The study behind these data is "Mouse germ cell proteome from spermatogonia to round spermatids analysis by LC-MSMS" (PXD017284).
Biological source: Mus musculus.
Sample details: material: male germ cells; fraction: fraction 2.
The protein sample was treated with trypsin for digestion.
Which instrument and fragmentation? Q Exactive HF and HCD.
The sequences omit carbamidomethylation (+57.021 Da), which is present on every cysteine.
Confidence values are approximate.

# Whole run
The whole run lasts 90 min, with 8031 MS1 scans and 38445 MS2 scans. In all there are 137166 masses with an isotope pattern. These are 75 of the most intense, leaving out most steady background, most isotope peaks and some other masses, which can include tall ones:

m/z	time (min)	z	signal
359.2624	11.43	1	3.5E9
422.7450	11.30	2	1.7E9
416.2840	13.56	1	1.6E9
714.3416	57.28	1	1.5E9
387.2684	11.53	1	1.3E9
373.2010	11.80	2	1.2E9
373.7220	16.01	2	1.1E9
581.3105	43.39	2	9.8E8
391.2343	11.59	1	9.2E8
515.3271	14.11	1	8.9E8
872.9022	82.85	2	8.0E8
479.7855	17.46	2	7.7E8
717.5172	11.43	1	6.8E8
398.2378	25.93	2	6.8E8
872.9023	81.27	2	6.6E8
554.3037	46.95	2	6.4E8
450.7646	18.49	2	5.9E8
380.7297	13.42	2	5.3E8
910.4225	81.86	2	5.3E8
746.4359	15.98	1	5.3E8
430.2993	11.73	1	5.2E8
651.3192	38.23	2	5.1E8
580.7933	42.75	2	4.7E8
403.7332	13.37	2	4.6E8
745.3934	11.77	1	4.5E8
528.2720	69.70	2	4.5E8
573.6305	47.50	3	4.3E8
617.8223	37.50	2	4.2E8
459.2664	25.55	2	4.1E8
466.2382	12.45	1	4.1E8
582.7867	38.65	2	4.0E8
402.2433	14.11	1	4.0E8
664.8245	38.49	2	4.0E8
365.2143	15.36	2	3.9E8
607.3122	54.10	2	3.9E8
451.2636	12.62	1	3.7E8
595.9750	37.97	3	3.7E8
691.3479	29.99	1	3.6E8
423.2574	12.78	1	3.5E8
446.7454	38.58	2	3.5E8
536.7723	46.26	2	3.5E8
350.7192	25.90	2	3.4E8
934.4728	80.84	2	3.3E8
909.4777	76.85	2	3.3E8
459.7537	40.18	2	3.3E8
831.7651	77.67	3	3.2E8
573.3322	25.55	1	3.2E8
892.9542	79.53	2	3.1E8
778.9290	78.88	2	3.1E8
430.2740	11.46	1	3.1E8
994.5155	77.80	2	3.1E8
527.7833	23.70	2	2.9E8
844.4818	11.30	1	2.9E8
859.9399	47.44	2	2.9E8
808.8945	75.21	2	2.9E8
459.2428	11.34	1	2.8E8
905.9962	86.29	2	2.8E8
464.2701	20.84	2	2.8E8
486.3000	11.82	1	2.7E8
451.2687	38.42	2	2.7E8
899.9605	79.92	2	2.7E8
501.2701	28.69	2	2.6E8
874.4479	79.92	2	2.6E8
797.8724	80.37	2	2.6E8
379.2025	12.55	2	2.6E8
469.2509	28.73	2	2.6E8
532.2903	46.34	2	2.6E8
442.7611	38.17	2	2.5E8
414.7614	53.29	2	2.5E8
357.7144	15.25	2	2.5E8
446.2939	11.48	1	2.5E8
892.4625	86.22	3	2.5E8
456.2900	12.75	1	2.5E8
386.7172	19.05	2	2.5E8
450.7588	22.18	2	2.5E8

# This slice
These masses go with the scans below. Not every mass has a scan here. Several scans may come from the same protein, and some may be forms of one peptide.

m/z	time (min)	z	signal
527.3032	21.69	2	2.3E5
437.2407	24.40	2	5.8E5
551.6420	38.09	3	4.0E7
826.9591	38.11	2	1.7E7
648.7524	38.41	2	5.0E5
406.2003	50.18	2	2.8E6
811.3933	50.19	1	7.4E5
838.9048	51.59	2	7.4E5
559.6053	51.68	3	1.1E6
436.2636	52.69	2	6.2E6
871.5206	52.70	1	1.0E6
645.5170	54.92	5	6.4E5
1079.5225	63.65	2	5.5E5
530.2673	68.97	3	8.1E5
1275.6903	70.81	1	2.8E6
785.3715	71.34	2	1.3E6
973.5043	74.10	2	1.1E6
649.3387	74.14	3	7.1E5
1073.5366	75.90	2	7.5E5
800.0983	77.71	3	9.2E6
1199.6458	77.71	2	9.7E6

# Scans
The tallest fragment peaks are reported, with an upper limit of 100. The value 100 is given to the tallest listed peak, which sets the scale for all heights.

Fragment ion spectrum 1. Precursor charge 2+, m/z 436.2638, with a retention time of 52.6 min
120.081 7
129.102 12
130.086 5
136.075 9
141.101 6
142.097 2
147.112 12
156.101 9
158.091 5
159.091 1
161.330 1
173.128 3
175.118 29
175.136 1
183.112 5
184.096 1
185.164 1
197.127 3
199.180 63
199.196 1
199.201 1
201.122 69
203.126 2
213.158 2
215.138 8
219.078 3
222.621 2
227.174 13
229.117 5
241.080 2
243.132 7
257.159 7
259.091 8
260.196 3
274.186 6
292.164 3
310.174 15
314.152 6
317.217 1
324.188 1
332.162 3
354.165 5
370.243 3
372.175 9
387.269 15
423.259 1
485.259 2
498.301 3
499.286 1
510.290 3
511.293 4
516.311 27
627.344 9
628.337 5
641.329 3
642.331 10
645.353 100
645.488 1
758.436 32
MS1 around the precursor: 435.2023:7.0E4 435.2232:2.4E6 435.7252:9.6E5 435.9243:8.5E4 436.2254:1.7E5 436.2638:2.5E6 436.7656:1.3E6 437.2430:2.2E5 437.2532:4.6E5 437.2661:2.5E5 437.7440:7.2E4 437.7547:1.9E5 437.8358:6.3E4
Candidate peptides:
#1 LLEELVR (confident)
Protein: Mitogen-activated protein kinase kinase kinase 5 (Map3k5, O35099)
Peak labels:
* 158.091 = y1-NH3
* 175.118 = y1
* 185.164 = internal-LV-CO
* 199.180 = a2
* 213.158 = internal-LV
* 215.138 = internal-LE-CO
* 227.174 = b2
* 241.080 = internal-EE-H2O
* 243.132 = internal-LE
* 257.159 = y2-NH3
* 259.091 = internal-EE
* 274.186 = y2
* 354.165 = internal-LEE-H2O
* 370.243 = y3-NH3
* 372.175 = internal-LEE
* 387.269 = y3
* 485.259 = b4
* 498.301 = y4-H2O
* 499.286 = y4-NH3
* 516.311 = y4
* 627.344 = y5-H2O
* 645.353 = y5
* 758.436 = y6

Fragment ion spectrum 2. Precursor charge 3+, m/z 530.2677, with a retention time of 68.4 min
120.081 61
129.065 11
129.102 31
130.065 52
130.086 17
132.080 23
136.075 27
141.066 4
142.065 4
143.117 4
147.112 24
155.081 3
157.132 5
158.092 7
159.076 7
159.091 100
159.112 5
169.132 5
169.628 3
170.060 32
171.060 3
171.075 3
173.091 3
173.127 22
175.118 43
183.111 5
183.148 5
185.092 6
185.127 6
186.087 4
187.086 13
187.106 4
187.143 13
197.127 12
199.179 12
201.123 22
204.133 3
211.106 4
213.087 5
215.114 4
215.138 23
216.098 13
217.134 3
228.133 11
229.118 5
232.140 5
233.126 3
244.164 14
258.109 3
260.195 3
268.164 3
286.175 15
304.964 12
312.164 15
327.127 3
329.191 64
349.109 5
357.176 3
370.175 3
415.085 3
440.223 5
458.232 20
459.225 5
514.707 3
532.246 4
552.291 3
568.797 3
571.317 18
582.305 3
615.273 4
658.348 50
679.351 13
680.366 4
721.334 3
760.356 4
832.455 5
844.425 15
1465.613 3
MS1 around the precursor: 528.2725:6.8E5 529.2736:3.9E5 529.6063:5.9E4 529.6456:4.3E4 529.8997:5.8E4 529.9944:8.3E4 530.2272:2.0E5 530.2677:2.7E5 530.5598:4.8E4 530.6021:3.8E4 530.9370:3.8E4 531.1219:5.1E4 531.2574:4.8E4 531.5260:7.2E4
Candidate peptides:
#1 INTESSLWSLEPGR (confident)
Protein: NudC domain-containing protein 3 (Nudcd3, Q8R1N4)
Peak labels:
* 158.092 = y1-NH3
* 159.091 = imm(W)
* 175.118 = y1
* 211.106 = b2-NH3
* 215.114 = y2-NH3
* 228.133 = b2
* 232.140 = y2
* 312.164 = y3-NH3
* 329.191 = y3
* 440.223 = y4-H2O
* 458.232 = y4
* 571.317 = y5
* 658.348 = y6
* 844.425 = y7

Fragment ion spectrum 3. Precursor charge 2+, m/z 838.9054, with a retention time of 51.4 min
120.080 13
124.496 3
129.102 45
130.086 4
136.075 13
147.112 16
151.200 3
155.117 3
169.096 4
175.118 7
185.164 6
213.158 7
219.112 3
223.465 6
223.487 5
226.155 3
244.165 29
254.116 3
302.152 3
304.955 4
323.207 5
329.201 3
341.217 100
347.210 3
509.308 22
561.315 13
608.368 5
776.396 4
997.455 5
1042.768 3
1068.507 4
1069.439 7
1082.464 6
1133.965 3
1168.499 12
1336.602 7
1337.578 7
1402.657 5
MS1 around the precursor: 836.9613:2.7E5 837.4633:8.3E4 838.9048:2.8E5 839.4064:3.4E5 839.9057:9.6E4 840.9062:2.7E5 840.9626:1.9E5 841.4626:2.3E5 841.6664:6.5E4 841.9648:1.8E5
Candidate peptides:
#1 KFAFDACNDVPAPPK (confident)
Protein: Scaffold attachment factor B2 (Safb2, Q80YR5) (or a close relative)
Peak labels:
* 120.080 = imm(F)
* 129.102 = y1-H2O
* 130.086 = y1-NH3
* 147.112 = y1
* 169.096 = internal-PA
* 219.112 = internal-FA
* 226.155 = y2-H2O
* 244.165 = y2
* 323.207 = y3-H2O
* 329.201 = b3-H2O
* 341.217 = y3
* 347.210 = b3
* 509.308 = y5
* 608.368 = y6
* 1068.507 = y10
* 1069.439 = b9
* 1168.499 = b10
* 1336.602 = b12

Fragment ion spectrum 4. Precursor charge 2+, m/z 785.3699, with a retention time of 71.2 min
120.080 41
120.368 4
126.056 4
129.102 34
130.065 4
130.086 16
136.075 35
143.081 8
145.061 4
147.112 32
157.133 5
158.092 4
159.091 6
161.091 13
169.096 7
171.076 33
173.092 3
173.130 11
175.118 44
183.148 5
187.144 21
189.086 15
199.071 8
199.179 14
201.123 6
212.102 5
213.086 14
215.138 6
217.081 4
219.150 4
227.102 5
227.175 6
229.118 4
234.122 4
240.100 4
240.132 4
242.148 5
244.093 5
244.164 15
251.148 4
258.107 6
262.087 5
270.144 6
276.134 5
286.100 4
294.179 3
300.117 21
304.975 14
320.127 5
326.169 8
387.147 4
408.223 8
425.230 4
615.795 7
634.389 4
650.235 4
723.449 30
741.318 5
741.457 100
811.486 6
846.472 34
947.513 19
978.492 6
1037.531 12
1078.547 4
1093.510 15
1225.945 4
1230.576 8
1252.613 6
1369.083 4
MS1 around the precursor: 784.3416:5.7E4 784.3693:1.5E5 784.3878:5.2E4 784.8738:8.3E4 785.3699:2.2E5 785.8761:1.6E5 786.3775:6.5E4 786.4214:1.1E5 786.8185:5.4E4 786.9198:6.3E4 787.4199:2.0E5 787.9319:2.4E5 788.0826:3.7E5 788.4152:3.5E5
Candidate peptides:
#1 STESSMTPDLLNFK (confident)
Protein: Myosin phosphatase Rho-interacting protein (Mprip, P97434)
Peak labels:
* 120.080 = imm(F)
* 129.102 = y1-H2O
* 130.086 = y1-NH3
* 147.112 = y1
* 161.091 = a2
* 171.076 = b2-H2O
* 189.086 = b2
* 294.179 = y2
* 300.117 = b3-H2O
* 320.127 = internal-SMT
* 326.169 = internal-PDL
* 387.147 = b4-H2O
* 408.223 = y3
* 634.389 = y5
* 846.472 = y7
* 947.513 = y8
* 1078.547 = y9
* 1252.613 = y11

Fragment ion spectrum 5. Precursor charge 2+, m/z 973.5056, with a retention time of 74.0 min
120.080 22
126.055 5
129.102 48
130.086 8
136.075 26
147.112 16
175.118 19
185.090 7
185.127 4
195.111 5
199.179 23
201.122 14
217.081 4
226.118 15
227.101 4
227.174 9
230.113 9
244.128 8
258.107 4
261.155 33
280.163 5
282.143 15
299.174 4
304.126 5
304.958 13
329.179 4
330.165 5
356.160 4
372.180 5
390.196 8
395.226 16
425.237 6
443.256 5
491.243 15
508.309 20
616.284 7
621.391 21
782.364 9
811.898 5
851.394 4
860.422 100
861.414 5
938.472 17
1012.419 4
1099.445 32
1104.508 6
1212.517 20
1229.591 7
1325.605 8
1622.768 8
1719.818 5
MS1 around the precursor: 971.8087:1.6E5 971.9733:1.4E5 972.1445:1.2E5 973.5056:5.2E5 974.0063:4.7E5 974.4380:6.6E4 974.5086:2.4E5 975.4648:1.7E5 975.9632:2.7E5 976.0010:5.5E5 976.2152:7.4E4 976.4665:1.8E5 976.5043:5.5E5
Candidate peptides:
#1 ILPPSLLISDDYQTENK (confident)
Protein: TELO2-interacting protein 2 (Tti2, Q8BGV4)
Peak labels:
* 129.102 = y1-H2O
* 130.086 = y1-NH3
* 136.075 = imm(Y)
* 147.112 = y1
* 185.090 = internal-PS
* 195.111 = internal-PP
* 199.179 = a2
* 201.122 = internal-SL
* 227.174 = b2
* 230.113 = internal-QT
* 244.128 = y2-NH3
* 261.155 = y2
* 282.143 = internal-PPS
* 372.180 = y3-H2O
* 390.196 = y3
* 395.226 = internal-LPPS
* 491.243 = y4
* 508.309 = b5
* 621.391 = b6
* 782.364 = y6
* 811.898 = y14^2
* 860.422 = y15^2
* 1012.419 = y8
* 1099.445 = y9
* 1212.517 = y10
* 1325.605 = y11
* 1622.768 = y14
* 1719.818 = y15

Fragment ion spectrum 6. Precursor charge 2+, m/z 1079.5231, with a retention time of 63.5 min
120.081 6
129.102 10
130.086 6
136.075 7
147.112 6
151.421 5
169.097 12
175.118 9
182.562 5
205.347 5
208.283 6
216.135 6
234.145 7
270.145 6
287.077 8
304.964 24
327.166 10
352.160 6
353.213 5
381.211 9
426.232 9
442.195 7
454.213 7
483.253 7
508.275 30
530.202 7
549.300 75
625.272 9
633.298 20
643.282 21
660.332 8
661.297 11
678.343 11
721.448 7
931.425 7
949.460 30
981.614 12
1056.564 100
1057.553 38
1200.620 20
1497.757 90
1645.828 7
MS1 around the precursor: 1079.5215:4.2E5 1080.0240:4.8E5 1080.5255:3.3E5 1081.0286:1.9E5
Candidate peptides:
#1 SGVGCSLPAEGSPPALEPAFSK (probable)
Protein: TELO2-interacting protein 2 (Tti2, Q8BGV4)
Peak labels:
* 120.081 = imm(F)
* 129.102 = y1-H2O
* 130.086 = y1-NH3
* 147.112 = y1
* 169.097 = internal-PA
* 216.135 = a3
* 234.145 = y2
* 381.211 = y3
* 442.195 = internal-PAEGS
* 508.275 = internal-PPALE
* 530.202 = b6-H2O
* 549.300 = y5
* 633.298 = a7
* 643.282 = b7-H2O
* 660.332 = y6-H2O
* 661.297 = b7
* 678.343 = y6
* 949.460 = y19-NH3^2
* 1056.564 = y10
* 1200.620 = y12
* 1497.757 = y15

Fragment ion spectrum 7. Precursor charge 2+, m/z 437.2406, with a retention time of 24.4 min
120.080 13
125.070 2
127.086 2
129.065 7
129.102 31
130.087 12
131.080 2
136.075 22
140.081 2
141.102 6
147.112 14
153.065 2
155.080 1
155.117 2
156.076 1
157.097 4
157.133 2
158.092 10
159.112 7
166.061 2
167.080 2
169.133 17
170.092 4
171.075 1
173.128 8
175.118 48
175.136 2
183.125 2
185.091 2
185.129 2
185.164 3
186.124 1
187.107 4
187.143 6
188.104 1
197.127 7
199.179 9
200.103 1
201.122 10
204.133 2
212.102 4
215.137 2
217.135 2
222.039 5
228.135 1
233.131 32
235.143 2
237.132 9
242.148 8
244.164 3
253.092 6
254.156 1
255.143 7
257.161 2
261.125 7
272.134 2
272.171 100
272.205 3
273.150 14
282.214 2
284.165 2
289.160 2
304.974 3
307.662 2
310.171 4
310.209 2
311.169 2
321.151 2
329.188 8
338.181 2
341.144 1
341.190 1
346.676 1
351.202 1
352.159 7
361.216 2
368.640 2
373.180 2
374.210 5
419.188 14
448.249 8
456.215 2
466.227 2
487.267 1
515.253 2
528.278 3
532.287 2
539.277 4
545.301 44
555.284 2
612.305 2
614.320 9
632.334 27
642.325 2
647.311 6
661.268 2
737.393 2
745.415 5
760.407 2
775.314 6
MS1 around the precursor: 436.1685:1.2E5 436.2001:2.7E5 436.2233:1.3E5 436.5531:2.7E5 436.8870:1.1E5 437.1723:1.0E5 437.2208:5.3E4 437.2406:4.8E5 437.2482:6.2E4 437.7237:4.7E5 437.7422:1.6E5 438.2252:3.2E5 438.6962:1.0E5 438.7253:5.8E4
Candidate peptides:
#1 GALSPSSVR (confident)
Protein: Uncharacterized protein (8030474K03Rik, Q8BZY1)
Peak labels:
* 129.065 = b2
* 158.092 = y1-NH3
* 175.118 = y1
* 242.148 = b3
* 257.161 = y2-NH3
* 273.150 = y5^2
* 307.662 = y6-H2O^2
* 311.169 = b4-H2O
* 361.216 = y3
* 448.249 = y4
* 528.278 = y5-NH3
* 545.301 = y5
* 614.320 = y6-H2O
* 632.334 = y6
* 745.415 = y7

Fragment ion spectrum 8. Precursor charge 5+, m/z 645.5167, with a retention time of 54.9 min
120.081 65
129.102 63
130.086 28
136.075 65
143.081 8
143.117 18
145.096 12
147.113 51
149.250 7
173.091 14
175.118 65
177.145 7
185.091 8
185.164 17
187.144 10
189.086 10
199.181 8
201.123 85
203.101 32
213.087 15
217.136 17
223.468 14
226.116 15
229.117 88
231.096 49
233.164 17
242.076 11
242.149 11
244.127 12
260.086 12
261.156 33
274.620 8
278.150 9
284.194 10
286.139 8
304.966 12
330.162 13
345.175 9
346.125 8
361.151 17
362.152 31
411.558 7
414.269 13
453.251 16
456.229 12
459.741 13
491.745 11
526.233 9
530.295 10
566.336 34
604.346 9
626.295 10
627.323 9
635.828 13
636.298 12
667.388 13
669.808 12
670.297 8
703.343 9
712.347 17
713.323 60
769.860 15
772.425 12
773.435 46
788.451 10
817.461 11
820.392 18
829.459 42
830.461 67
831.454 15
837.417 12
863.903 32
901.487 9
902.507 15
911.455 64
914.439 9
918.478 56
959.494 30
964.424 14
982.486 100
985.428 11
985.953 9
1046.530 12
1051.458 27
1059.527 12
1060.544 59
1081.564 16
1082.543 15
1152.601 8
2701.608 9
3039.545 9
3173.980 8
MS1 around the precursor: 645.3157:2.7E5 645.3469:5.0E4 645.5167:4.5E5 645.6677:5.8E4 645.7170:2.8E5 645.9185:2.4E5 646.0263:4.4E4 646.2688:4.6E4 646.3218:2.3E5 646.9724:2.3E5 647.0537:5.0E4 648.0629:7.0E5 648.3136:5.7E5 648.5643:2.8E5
Candidate peptides:
#1 RPQAITEDAVATSGVSTLSSTVSHDSQNAHR with an M+1 precursor (confident)
Protein: Mitogen-activated protein kinase kinase kinase 5 (Map3k5, O35099)
Peak labels:
* 175.118 = y1
* 226.116 = internal-SGV-H2O
* 242.149 = internal-AVA
* 244.127 = internal-SGV
* 286.139 = internal-DAV
* 345.175 = internal-TSGV
* 346.125 = internal-TED
* 453.251 = b4
* 456.229 = b8^2
* 491.745 = b9^2
* 526.233 = y9^2
* 566.336 = b5
* 626.295 = y11^2
* 627.323 = b12^2
* 667.388 = b6
* 669.808 = y12^2
* 712.347 = y6
* 713.323 = y13^2
* 769.860 = y14^2
* 820.392 = y15^2
* 863.903 = y16^2
* 911.455 = b8
* 964.424 = y8
* 982.486 = b9
* 1051.458 = y9
* 1081.564 = b10
* 1152.601 = b11

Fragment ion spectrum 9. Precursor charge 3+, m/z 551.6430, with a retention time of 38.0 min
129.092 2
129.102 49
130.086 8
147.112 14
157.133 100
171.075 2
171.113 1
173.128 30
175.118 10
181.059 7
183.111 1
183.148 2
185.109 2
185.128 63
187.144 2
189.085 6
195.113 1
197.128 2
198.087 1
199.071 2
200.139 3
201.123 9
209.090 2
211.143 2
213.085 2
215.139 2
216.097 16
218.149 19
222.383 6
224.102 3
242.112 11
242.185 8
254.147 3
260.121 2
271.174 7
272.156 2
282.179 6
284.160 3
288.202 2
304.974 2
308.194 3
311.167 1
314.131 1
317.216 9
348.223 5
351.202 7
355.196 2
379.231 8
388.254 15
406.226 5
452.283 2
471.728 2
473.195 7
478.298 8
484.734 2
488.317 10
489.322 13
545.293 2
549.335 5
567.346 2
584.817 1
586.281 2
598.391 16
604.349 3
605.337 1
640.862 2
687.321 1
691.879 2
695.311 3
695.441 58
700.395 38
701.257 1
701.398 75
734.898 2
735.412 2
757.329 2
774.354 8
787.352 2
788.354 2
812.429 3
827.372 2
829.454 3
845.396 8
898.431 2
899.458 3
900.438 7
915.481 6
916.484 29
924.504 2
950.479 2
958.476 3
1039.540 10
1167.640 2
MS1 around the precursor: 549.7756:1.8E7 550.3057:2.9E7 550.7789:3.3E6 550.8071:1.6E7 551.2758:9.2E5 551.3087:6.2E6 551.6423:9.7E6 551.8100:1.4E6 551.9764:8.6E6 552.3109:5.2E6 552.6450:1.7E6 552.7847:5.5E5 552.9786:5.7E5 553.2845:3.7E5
Candidate peptides:
#1 IASTLKDNDPPIAVAK (confident)
Protein: Protein disulfide-isomerase A4 (Pdia4, P08003)
Peak labels:
* 129.102 = y1-H2O
* 130.086 = y1-NH3
* 147.112 = y1
* 157.133 = a2
* 171.075 = internal-ST-H2O
* 171.113 = internal-AV
* 183.148 = internal-PI-CO
* 185.128 = b2
* 187.144 = internal-TL-CO
* 189.085 = internal-ST
* 195.113 = internal-PP
* 197.128 = internal-TL-H2O
* 200.139 = y2-H2O
* 201.123 = y2-NH3
* 211.143 = internal-PI
* 213.085 = internal-DP
* 215.139 = internal-TL
* 218.149 = y2
* 242.112 = internal-AST-H2O
* 242.185 = internal-LK
* 254.147 = b3-H2O
* 260.121 = internal-AST
* 272.156 = b3
* 282.179 = internal-PIA
* 308.194 = internal-PPI
* 317.216 = y3
* 348.223 = y7^2
* 355.196 = b4-H2O
* 379.231 = internal-PPIA
* 388.254 = y4
* 452.283 = internal-PIAVA
* 473.195 = internal-KDND
* 478.298 = internal-PPIAV
* 549.335 = internal-PPIAVA
* 598.391 = y6
* 640.862 = y12^2
* 695.441 = y7
* 734.898 = y14^2
* 924.504 = y9
* 958.476 = b9
* 1039.540 = y10
* 1167.640 = y11

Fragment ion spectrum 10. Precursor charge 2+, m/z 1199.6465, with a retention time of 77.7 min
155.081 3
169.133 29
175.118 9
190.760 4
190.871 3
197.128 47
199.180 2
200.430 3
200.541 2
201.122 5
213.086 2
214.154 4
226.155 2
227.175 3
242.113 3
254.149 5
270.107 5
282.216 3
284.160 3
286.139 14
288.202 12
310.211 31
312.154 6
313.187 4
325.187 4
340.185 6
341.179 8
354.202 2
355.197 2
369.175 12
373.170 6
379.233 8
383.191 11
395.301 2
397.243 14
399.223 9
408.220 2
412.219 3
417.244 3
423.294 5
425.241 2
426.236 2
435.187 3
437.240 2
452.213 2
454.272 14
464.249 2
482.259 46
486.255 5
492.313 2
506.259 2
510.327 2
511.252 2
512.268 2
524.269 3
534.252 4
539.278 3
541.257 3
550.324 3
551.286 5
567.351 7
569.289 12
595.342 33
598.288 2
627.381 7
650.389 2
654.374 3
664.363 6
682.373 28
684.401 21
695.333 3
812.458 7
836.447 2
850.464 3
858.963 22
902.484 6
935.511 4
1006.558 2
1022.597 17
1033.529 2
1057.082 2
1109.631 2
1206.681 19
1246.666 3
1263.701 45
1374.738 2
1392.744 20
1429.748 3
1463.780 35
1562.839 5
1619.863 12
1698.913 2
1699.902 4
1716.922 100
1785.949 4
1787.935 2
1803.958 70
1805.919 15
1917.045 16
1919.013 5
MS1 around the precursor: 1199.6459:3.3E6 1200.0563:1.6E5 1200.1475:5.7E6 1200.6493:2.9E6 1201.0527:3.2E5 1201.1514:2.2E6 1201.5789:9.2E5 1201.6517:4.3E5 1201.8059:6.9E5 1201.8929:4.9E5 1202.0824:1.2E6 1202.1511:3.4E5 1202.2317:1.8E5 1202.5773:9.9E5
Candidate peptides:
#1 LGDPVISPGVAEGPSPLQGPLEIR (confident)
Protein: Uncharacterized protein (8030474K03Rik, Q8BZY1)
Peak labels:
* 155.081 = internal-PG
* 169.133 = internal-PV-CO
* 175.118 = y1
* 197.128 = internal-PV
* 201.122 = internal-IS
* 213.086 = internal-DP
* 242.113 = internal-SPG
* 254.149 = internal-PGV
* 270.107 = internal-GDP
* 286.139 = b3
* 288.202 = y2
* 310.211 = internal-PVI
* 312.154 = internal-DPV
* 325.187 = internal-PGVA
* 340.185 = internal-PLE
* 341.179 = internal-SPGV
* 355.197 = a4
* 369.175 = internal-GDPV
* 383.191 = b4
* 397.243 = internal-PVIS
* 417.244 = y3
* 425.241 = internal-DPVI
* 426.236 = internal-SPLQ
* 464.249 = b5-H2O
* 482.259 = b5
* 511.252 = internal-PGVAEG
* 567.351 = a6
* 595.342 = b6
* 627.381 = y5
* 664.363 = b7-H2O
* 682.373 = b7
* 684.401 = y6
* 812.458 = y7
* 836.447 = b9
* 858.963 = y17^2
* 902.484 = y18^2
* 935.511 = b10
* 1006.558 = b11
* 1022.597 = y9
* 1057.082 = y21^2
* 1109.631 = y10
* 1206.681 = y11
* 1246.666 = y12-NH3
* 1263.701 = y12
* 1374.738 = y13-H2O
* 1392.744 = y13
* 1463.780 = y14
* 1562.839 = y15
* 1619.863 = y16
* 1698.913 = y17-H2O
* 1699.902 = y17-NH3
* 1716.922 = y17
* 1785.949 = y18-H2O
* 1803.958 = y18
* 1917.045 = y19

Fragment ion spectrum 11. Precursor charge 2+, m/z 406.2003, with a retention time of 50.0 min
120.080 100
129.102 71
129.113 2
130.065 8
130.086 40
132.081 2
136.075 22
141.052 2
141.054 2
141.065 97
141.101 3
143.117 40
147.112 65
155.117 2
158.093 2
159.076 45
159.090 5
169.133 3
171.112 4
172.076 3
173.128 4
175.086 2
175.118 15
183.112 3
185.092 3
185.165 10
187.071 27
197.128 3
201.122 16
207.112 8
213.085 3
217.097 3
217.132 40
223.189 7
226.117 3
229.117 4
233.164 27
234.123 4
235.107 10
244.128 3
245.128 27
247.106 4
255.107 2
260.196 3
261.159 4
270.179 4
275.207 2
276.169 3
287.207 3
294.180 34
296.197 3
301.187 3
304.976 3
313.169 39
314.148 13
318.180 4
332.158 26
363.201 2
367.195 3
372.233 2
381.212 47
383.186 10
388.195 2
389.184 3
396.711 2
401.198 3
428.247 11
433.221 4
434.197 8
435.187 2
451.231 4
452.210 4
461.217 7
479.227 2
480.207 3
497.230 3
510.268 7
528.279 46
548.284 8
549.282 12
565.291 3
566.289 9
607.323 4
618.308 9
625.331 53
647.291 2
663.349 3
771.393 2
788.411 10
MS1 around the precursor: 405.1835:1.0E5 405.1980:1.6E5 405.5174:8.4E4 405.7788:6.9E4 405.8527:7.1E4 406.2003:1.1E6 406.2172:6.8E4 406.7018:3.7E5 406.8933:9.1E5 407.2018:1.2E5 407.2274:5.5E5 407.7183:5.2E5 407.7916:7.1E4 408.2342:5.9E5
Candidate peptides:
#1 ADPFSFK (confident)
Protein: Mitogen-activated protein kinase kinase kinase 5 (Map3k5, O35099)
Peak labels:
* 120.080 = imm(F)
* 129.102 = y1-H2O
* 130.086 = y1-NH3
* 147.112 = y1
* 159.076 = a2
* 185.092 = internal-DP-CO
* 187.071 = b2
* 207.112 = internal-FS-CO
* 213.085 = internal-DP
* 217.097 = internal-FS-H2O
* 217.132 = internal-PF-CO
* 235.107 = internal-FS
* 245.128 = internal-PF
* 276.169 = y2-H2O
* 294.180 = y2
* 313.169 = y5^2
* 314.148 = internal-PFS-H2O
* 332.158 = internal-PFS
* 363.201 = y3-H2O
* 381.212 = y3
* 479.227 = internal-PFSF
* 510.268 = y4-H2O
* 528.279 = y4
* 607.323 = y5-H2O
* 625.331 = y5

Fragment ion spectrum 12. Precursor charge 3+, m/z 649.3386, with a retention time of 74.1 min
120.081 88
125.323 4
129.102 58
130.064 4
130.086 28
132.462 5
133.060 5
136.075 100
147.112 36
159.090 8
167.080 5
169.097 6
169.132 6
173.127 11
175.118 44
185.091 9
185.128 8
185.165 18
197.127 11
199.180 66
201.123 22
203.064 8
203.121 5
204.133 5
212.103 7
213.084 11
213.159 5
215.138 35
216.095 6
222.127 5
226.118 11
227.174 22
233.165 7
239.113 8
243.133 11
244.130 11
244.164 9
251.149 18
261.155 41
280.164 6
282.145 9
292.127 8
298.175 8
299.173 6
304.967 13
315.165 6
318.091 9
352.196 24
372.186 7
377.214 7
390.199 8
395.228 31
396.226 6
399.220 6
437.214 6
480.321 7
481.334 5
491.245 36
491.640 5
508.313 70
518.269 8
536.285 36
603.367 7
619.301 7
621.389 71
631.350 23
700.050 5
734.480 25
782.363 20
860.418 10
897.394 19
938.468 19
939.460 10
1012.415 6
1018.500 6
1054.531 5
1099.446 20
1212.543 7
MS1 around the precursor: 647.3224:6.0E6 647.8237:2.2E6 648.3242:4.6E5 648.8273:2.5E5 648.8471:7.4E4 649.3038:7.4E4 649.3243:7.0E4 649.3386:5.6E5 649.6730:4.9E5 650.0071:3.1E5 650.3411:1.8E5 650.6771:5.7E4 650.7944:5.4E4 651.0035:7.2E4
The same neutral mass as scan 5, at another charge and at about the same time. Recurring here: scan 5's y2, y3, y4, y6, y8, y9, y10 and y15^2.
Candidate peptides:
#1 ILPPSLLISDDYQTENK (confident)
Protein: TELO2-interacting protein 2 (Tti2, Q8BGV4)
Peak labels:
* 129.102 = y1-H2O
* 130.086 = y1-NH3
* 136.075 = imm(Y)
* 147.112 = y1
* 167.080 = internal-PS-H2O
* 173.127 = internal-SL-CO
* 185.091 = internal-PS
* 199.180 = a2
* 201.123 = internal-SL
* 203.064 = internal-SD
* 227.174 = b2
* 244.130 = y2-NH3
* 261.155 = y2
* 280.164 = internal-PSL-H2O
* 282.145 = internal-PPS
* 292.127 = internal-YQ
* 298.175 = internal-PSL
* 318.091 = internal-SDD
* 372.186 = y3-H2O
* 390.199 = y3
* 395.228 = internal-LPPS
* 491.245 = y4
* 508.313 = b5
* 619.301 = y5
* 621.389 = b6
* 734.480 = b7
* 782.363 = y6
* 860.418 = y15^2
* 897.394 = y7
* 1012.415 = y8
* 1099.446 = y9
* 1212.543 = y10

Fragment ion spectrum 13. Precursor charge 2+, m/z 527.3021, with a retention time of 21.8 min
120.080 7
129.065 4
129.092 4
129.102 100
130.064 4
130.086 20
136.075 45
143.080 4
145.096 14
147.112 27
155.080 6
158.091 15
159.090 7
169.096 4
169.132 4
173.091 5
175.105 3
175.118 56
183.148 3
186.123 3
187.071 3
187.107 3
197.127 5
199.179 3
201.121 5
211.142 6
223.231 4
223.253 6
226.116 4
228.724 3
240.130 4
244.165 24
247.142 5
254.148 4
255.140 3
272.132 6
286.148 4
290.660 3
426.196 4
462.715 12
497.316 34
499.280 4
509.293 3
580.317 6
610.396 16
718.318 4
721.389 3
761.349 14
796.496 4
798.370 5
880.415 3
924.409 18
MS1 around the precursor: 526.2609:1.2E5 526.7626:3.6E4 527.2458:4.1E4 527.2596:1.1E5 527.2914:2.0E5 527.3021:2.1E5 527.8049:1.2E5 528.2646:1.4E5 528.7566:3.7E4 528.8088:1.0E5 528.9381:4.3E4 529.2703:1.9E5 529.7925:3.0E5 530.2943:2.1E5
Candidate peptides: no confident match

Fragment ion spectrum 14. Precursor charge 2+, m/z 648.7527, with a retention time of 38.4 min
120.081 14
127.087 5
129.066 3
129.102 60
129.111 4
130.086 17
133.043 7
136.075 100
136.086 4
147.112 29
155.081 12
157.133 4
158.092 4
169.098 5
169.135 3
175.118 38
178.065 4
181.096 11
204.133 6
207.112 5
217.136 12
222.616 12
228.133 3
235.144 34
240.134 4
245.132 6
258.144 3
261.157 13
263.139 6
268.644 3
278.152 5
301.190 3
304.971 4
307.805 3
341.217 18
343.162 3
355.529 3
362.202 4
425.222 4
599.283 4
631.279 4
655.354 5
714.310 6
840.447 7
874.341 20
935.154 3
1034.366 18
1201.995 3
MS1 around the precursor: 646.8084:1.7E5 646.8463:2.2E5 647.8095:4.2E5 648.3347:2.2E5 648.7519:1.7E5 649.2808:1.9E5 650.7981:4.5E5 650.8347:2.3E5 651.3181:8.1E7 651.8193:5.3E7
Candidate peptides:
#1 VYCCDSSFMK (confident)
Protein: Mitogen-activated protein kinase kinase kinase 5 (Map3k5, O35099)
Peak labels:
* 120.081 = imm(F)
* 129.102 = y1-H2O
* 130.086 = y1-NH3
* 133.043 = imm(C(cam))
* 136.075 = imm(Y)
* 147.112 = y1
* 235.144 = a2
* 245.132 = b2-H2O
* 263.139 = b2
* 278.152 = y2
* 425.222 = y3
* 599.283 = y5
* 714.310 = y6
* 874.341 = y7
* 1034.366 = y8

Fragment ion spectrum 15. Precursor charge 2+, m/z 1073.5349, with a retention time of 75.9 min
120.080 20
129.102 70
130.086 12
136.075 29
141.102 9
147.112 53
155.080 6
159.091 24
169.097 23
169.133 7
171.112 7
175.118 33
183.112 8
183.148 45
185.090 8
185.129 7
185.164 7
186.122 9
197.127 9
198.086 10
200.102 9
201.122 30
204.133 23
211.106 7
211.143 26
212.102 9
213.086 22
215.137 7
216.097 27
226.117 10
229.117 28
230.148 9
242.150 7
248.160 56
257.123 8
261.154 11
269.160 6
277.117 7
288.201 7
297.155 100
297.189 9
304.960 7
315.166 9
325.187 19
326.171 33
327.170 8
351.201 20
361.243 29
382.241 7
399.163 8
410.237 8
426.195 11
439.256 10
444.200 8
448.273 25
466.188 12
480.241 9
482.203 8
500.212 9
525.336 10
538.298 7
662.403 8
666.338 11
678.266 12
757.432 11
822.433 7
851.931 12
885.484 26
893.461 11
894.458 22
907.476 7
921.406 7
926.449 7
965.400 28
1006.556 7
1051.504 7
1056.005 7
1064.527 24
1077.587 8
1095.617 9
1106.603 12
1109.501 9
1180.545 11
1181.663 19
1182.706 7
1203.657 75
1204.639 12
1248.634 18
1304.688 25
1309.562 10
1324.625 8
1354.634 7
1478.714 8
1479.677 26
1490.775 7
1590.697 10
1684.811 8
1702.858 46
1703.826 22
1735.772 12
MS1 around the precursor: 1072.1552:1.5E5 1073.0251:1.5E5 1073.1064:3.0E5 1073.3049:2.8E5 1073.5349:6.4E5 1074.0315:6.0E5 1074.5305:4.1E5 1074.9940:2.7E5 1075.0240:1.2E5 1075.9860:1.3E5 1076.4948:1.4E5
Candidate peptides:
#1 EVSQPDWTPPPEVTLSLTK with a sodium ion in place of a proton (+21.982 Da); the site is not settled (probable)
Protein: Protein disulfide-isomerase A4 (Pdia4, P08003)
Peak labels:
* 129.102 = y1-H2O
* 130.086 = y1-NH3
* 147.112 = y1
* 159.091 = imm(W)
* 201.122 = a2
* 211.106 = b2-H2O
* 229.117 = b2
* 230.148 = y2-H2O
* 248.160 = y2
* 297.155 = internal-VSQ-H2O
* 315.166 = internal-VSQ
* 361.243 = y3
* 399.163 = internal-PDW
* 426.195 = b4-H2O
* 448.273 = y4
* 500.212 = internal-PDWT
* 662.403 = y6
* 851.931 = y15^2
* 1064.527 = precursor-H2O^2
* 1106.603 = y10
* 1203.657 = y11
* 1304.688 = y12
* 1490.775 = y13
* 1702.858 = y15

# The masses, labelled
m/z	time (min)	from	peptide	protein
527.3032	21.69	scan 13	unknown	-
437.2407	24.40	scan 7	GALSPSSVR	Uncharacterized protein (Q8BZY1)
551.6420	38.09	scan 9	IASTLKDNDPPIAVAK	Pdia4
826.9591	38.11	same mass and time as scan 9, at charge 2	IASTLKDNDPPIAVAK	Pdia4
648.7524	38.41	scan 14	VYCCDSSFMK	Map3k5
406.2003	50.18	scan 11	ADPFSFK	Map3k5
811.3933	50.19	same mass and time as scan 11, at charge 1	ADPFSFK	Map3k5
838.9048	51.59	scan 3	KFAFDACNDVPAPPK	Safb2 (or a close relative)
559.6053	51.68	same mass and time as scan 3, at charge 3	KFAFDACNDVPAPPK	Safb2 (or a close relative)
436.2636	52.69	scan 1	LLEELVR	Map3k5
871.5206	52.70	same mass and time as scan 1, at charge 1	LLEELVR	Map3k5
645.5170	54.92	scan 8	RPQAITEDAVATSGVSTLSSTVSHDSQNAHR with an M+1 precursor	Map3k5
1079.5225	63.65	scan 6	SGVGCSLPAEGSPPALEPAFSK	Tti2
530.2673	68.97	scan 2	INTESSLWSLEPGR	Nudcd3
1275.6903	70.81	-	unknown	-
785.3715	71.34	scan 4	STESSMTPDLLNFK	Mprip
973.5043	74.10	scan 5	ILPPSLLISDDYQTENK	Tti2
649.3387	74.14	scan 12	ILPPSLLISDDYQTENK	Tti2
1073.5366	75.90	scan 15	EVSQPDWTPPPEVTLSLTK and a sodium ion in place of a proton (+21.982 Da), position not fixed by the fragments	Pdia4
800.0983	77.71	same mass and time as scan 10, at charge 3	LGDPVISPGVAEGPSPLQGPLEIR	Uncharacterized protein (Q8BZY1)
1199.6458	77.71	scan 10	LGDPVISPGVAEGPSPLQGPLEIR	Uncharacterized protein (Q8BZY1)

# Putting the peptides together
- Scans 1, 8, 11 and 14: 4 peptides of Mitogen-activated protein kinase kinase kinase 5 (Map3k5, O35099). These scans cover residues 230-239, 1000-1006, 1216-1246 and 1262-1268 of its 1380 residues.
- Scans 5, 6 and 12: 2 peptides of TELO2-interacting protein 2 (Tti2, Q8BGV4). These scans cover residues 10-31 and 249-265 of its 512 residues.
- Scans 7 and 10: 2 peptides of Uncharacterized protein (8030474K03Rik, Q8BZY1). These scans cover residues 78-101 and 202-210 of its 578 residues.
- Scans 9 and 15: 2 peptides of Protein disulfide-isomerase A4 (Pdia4, P08003). These scans cover residues 97-112 and 159-177 of its 638 residues.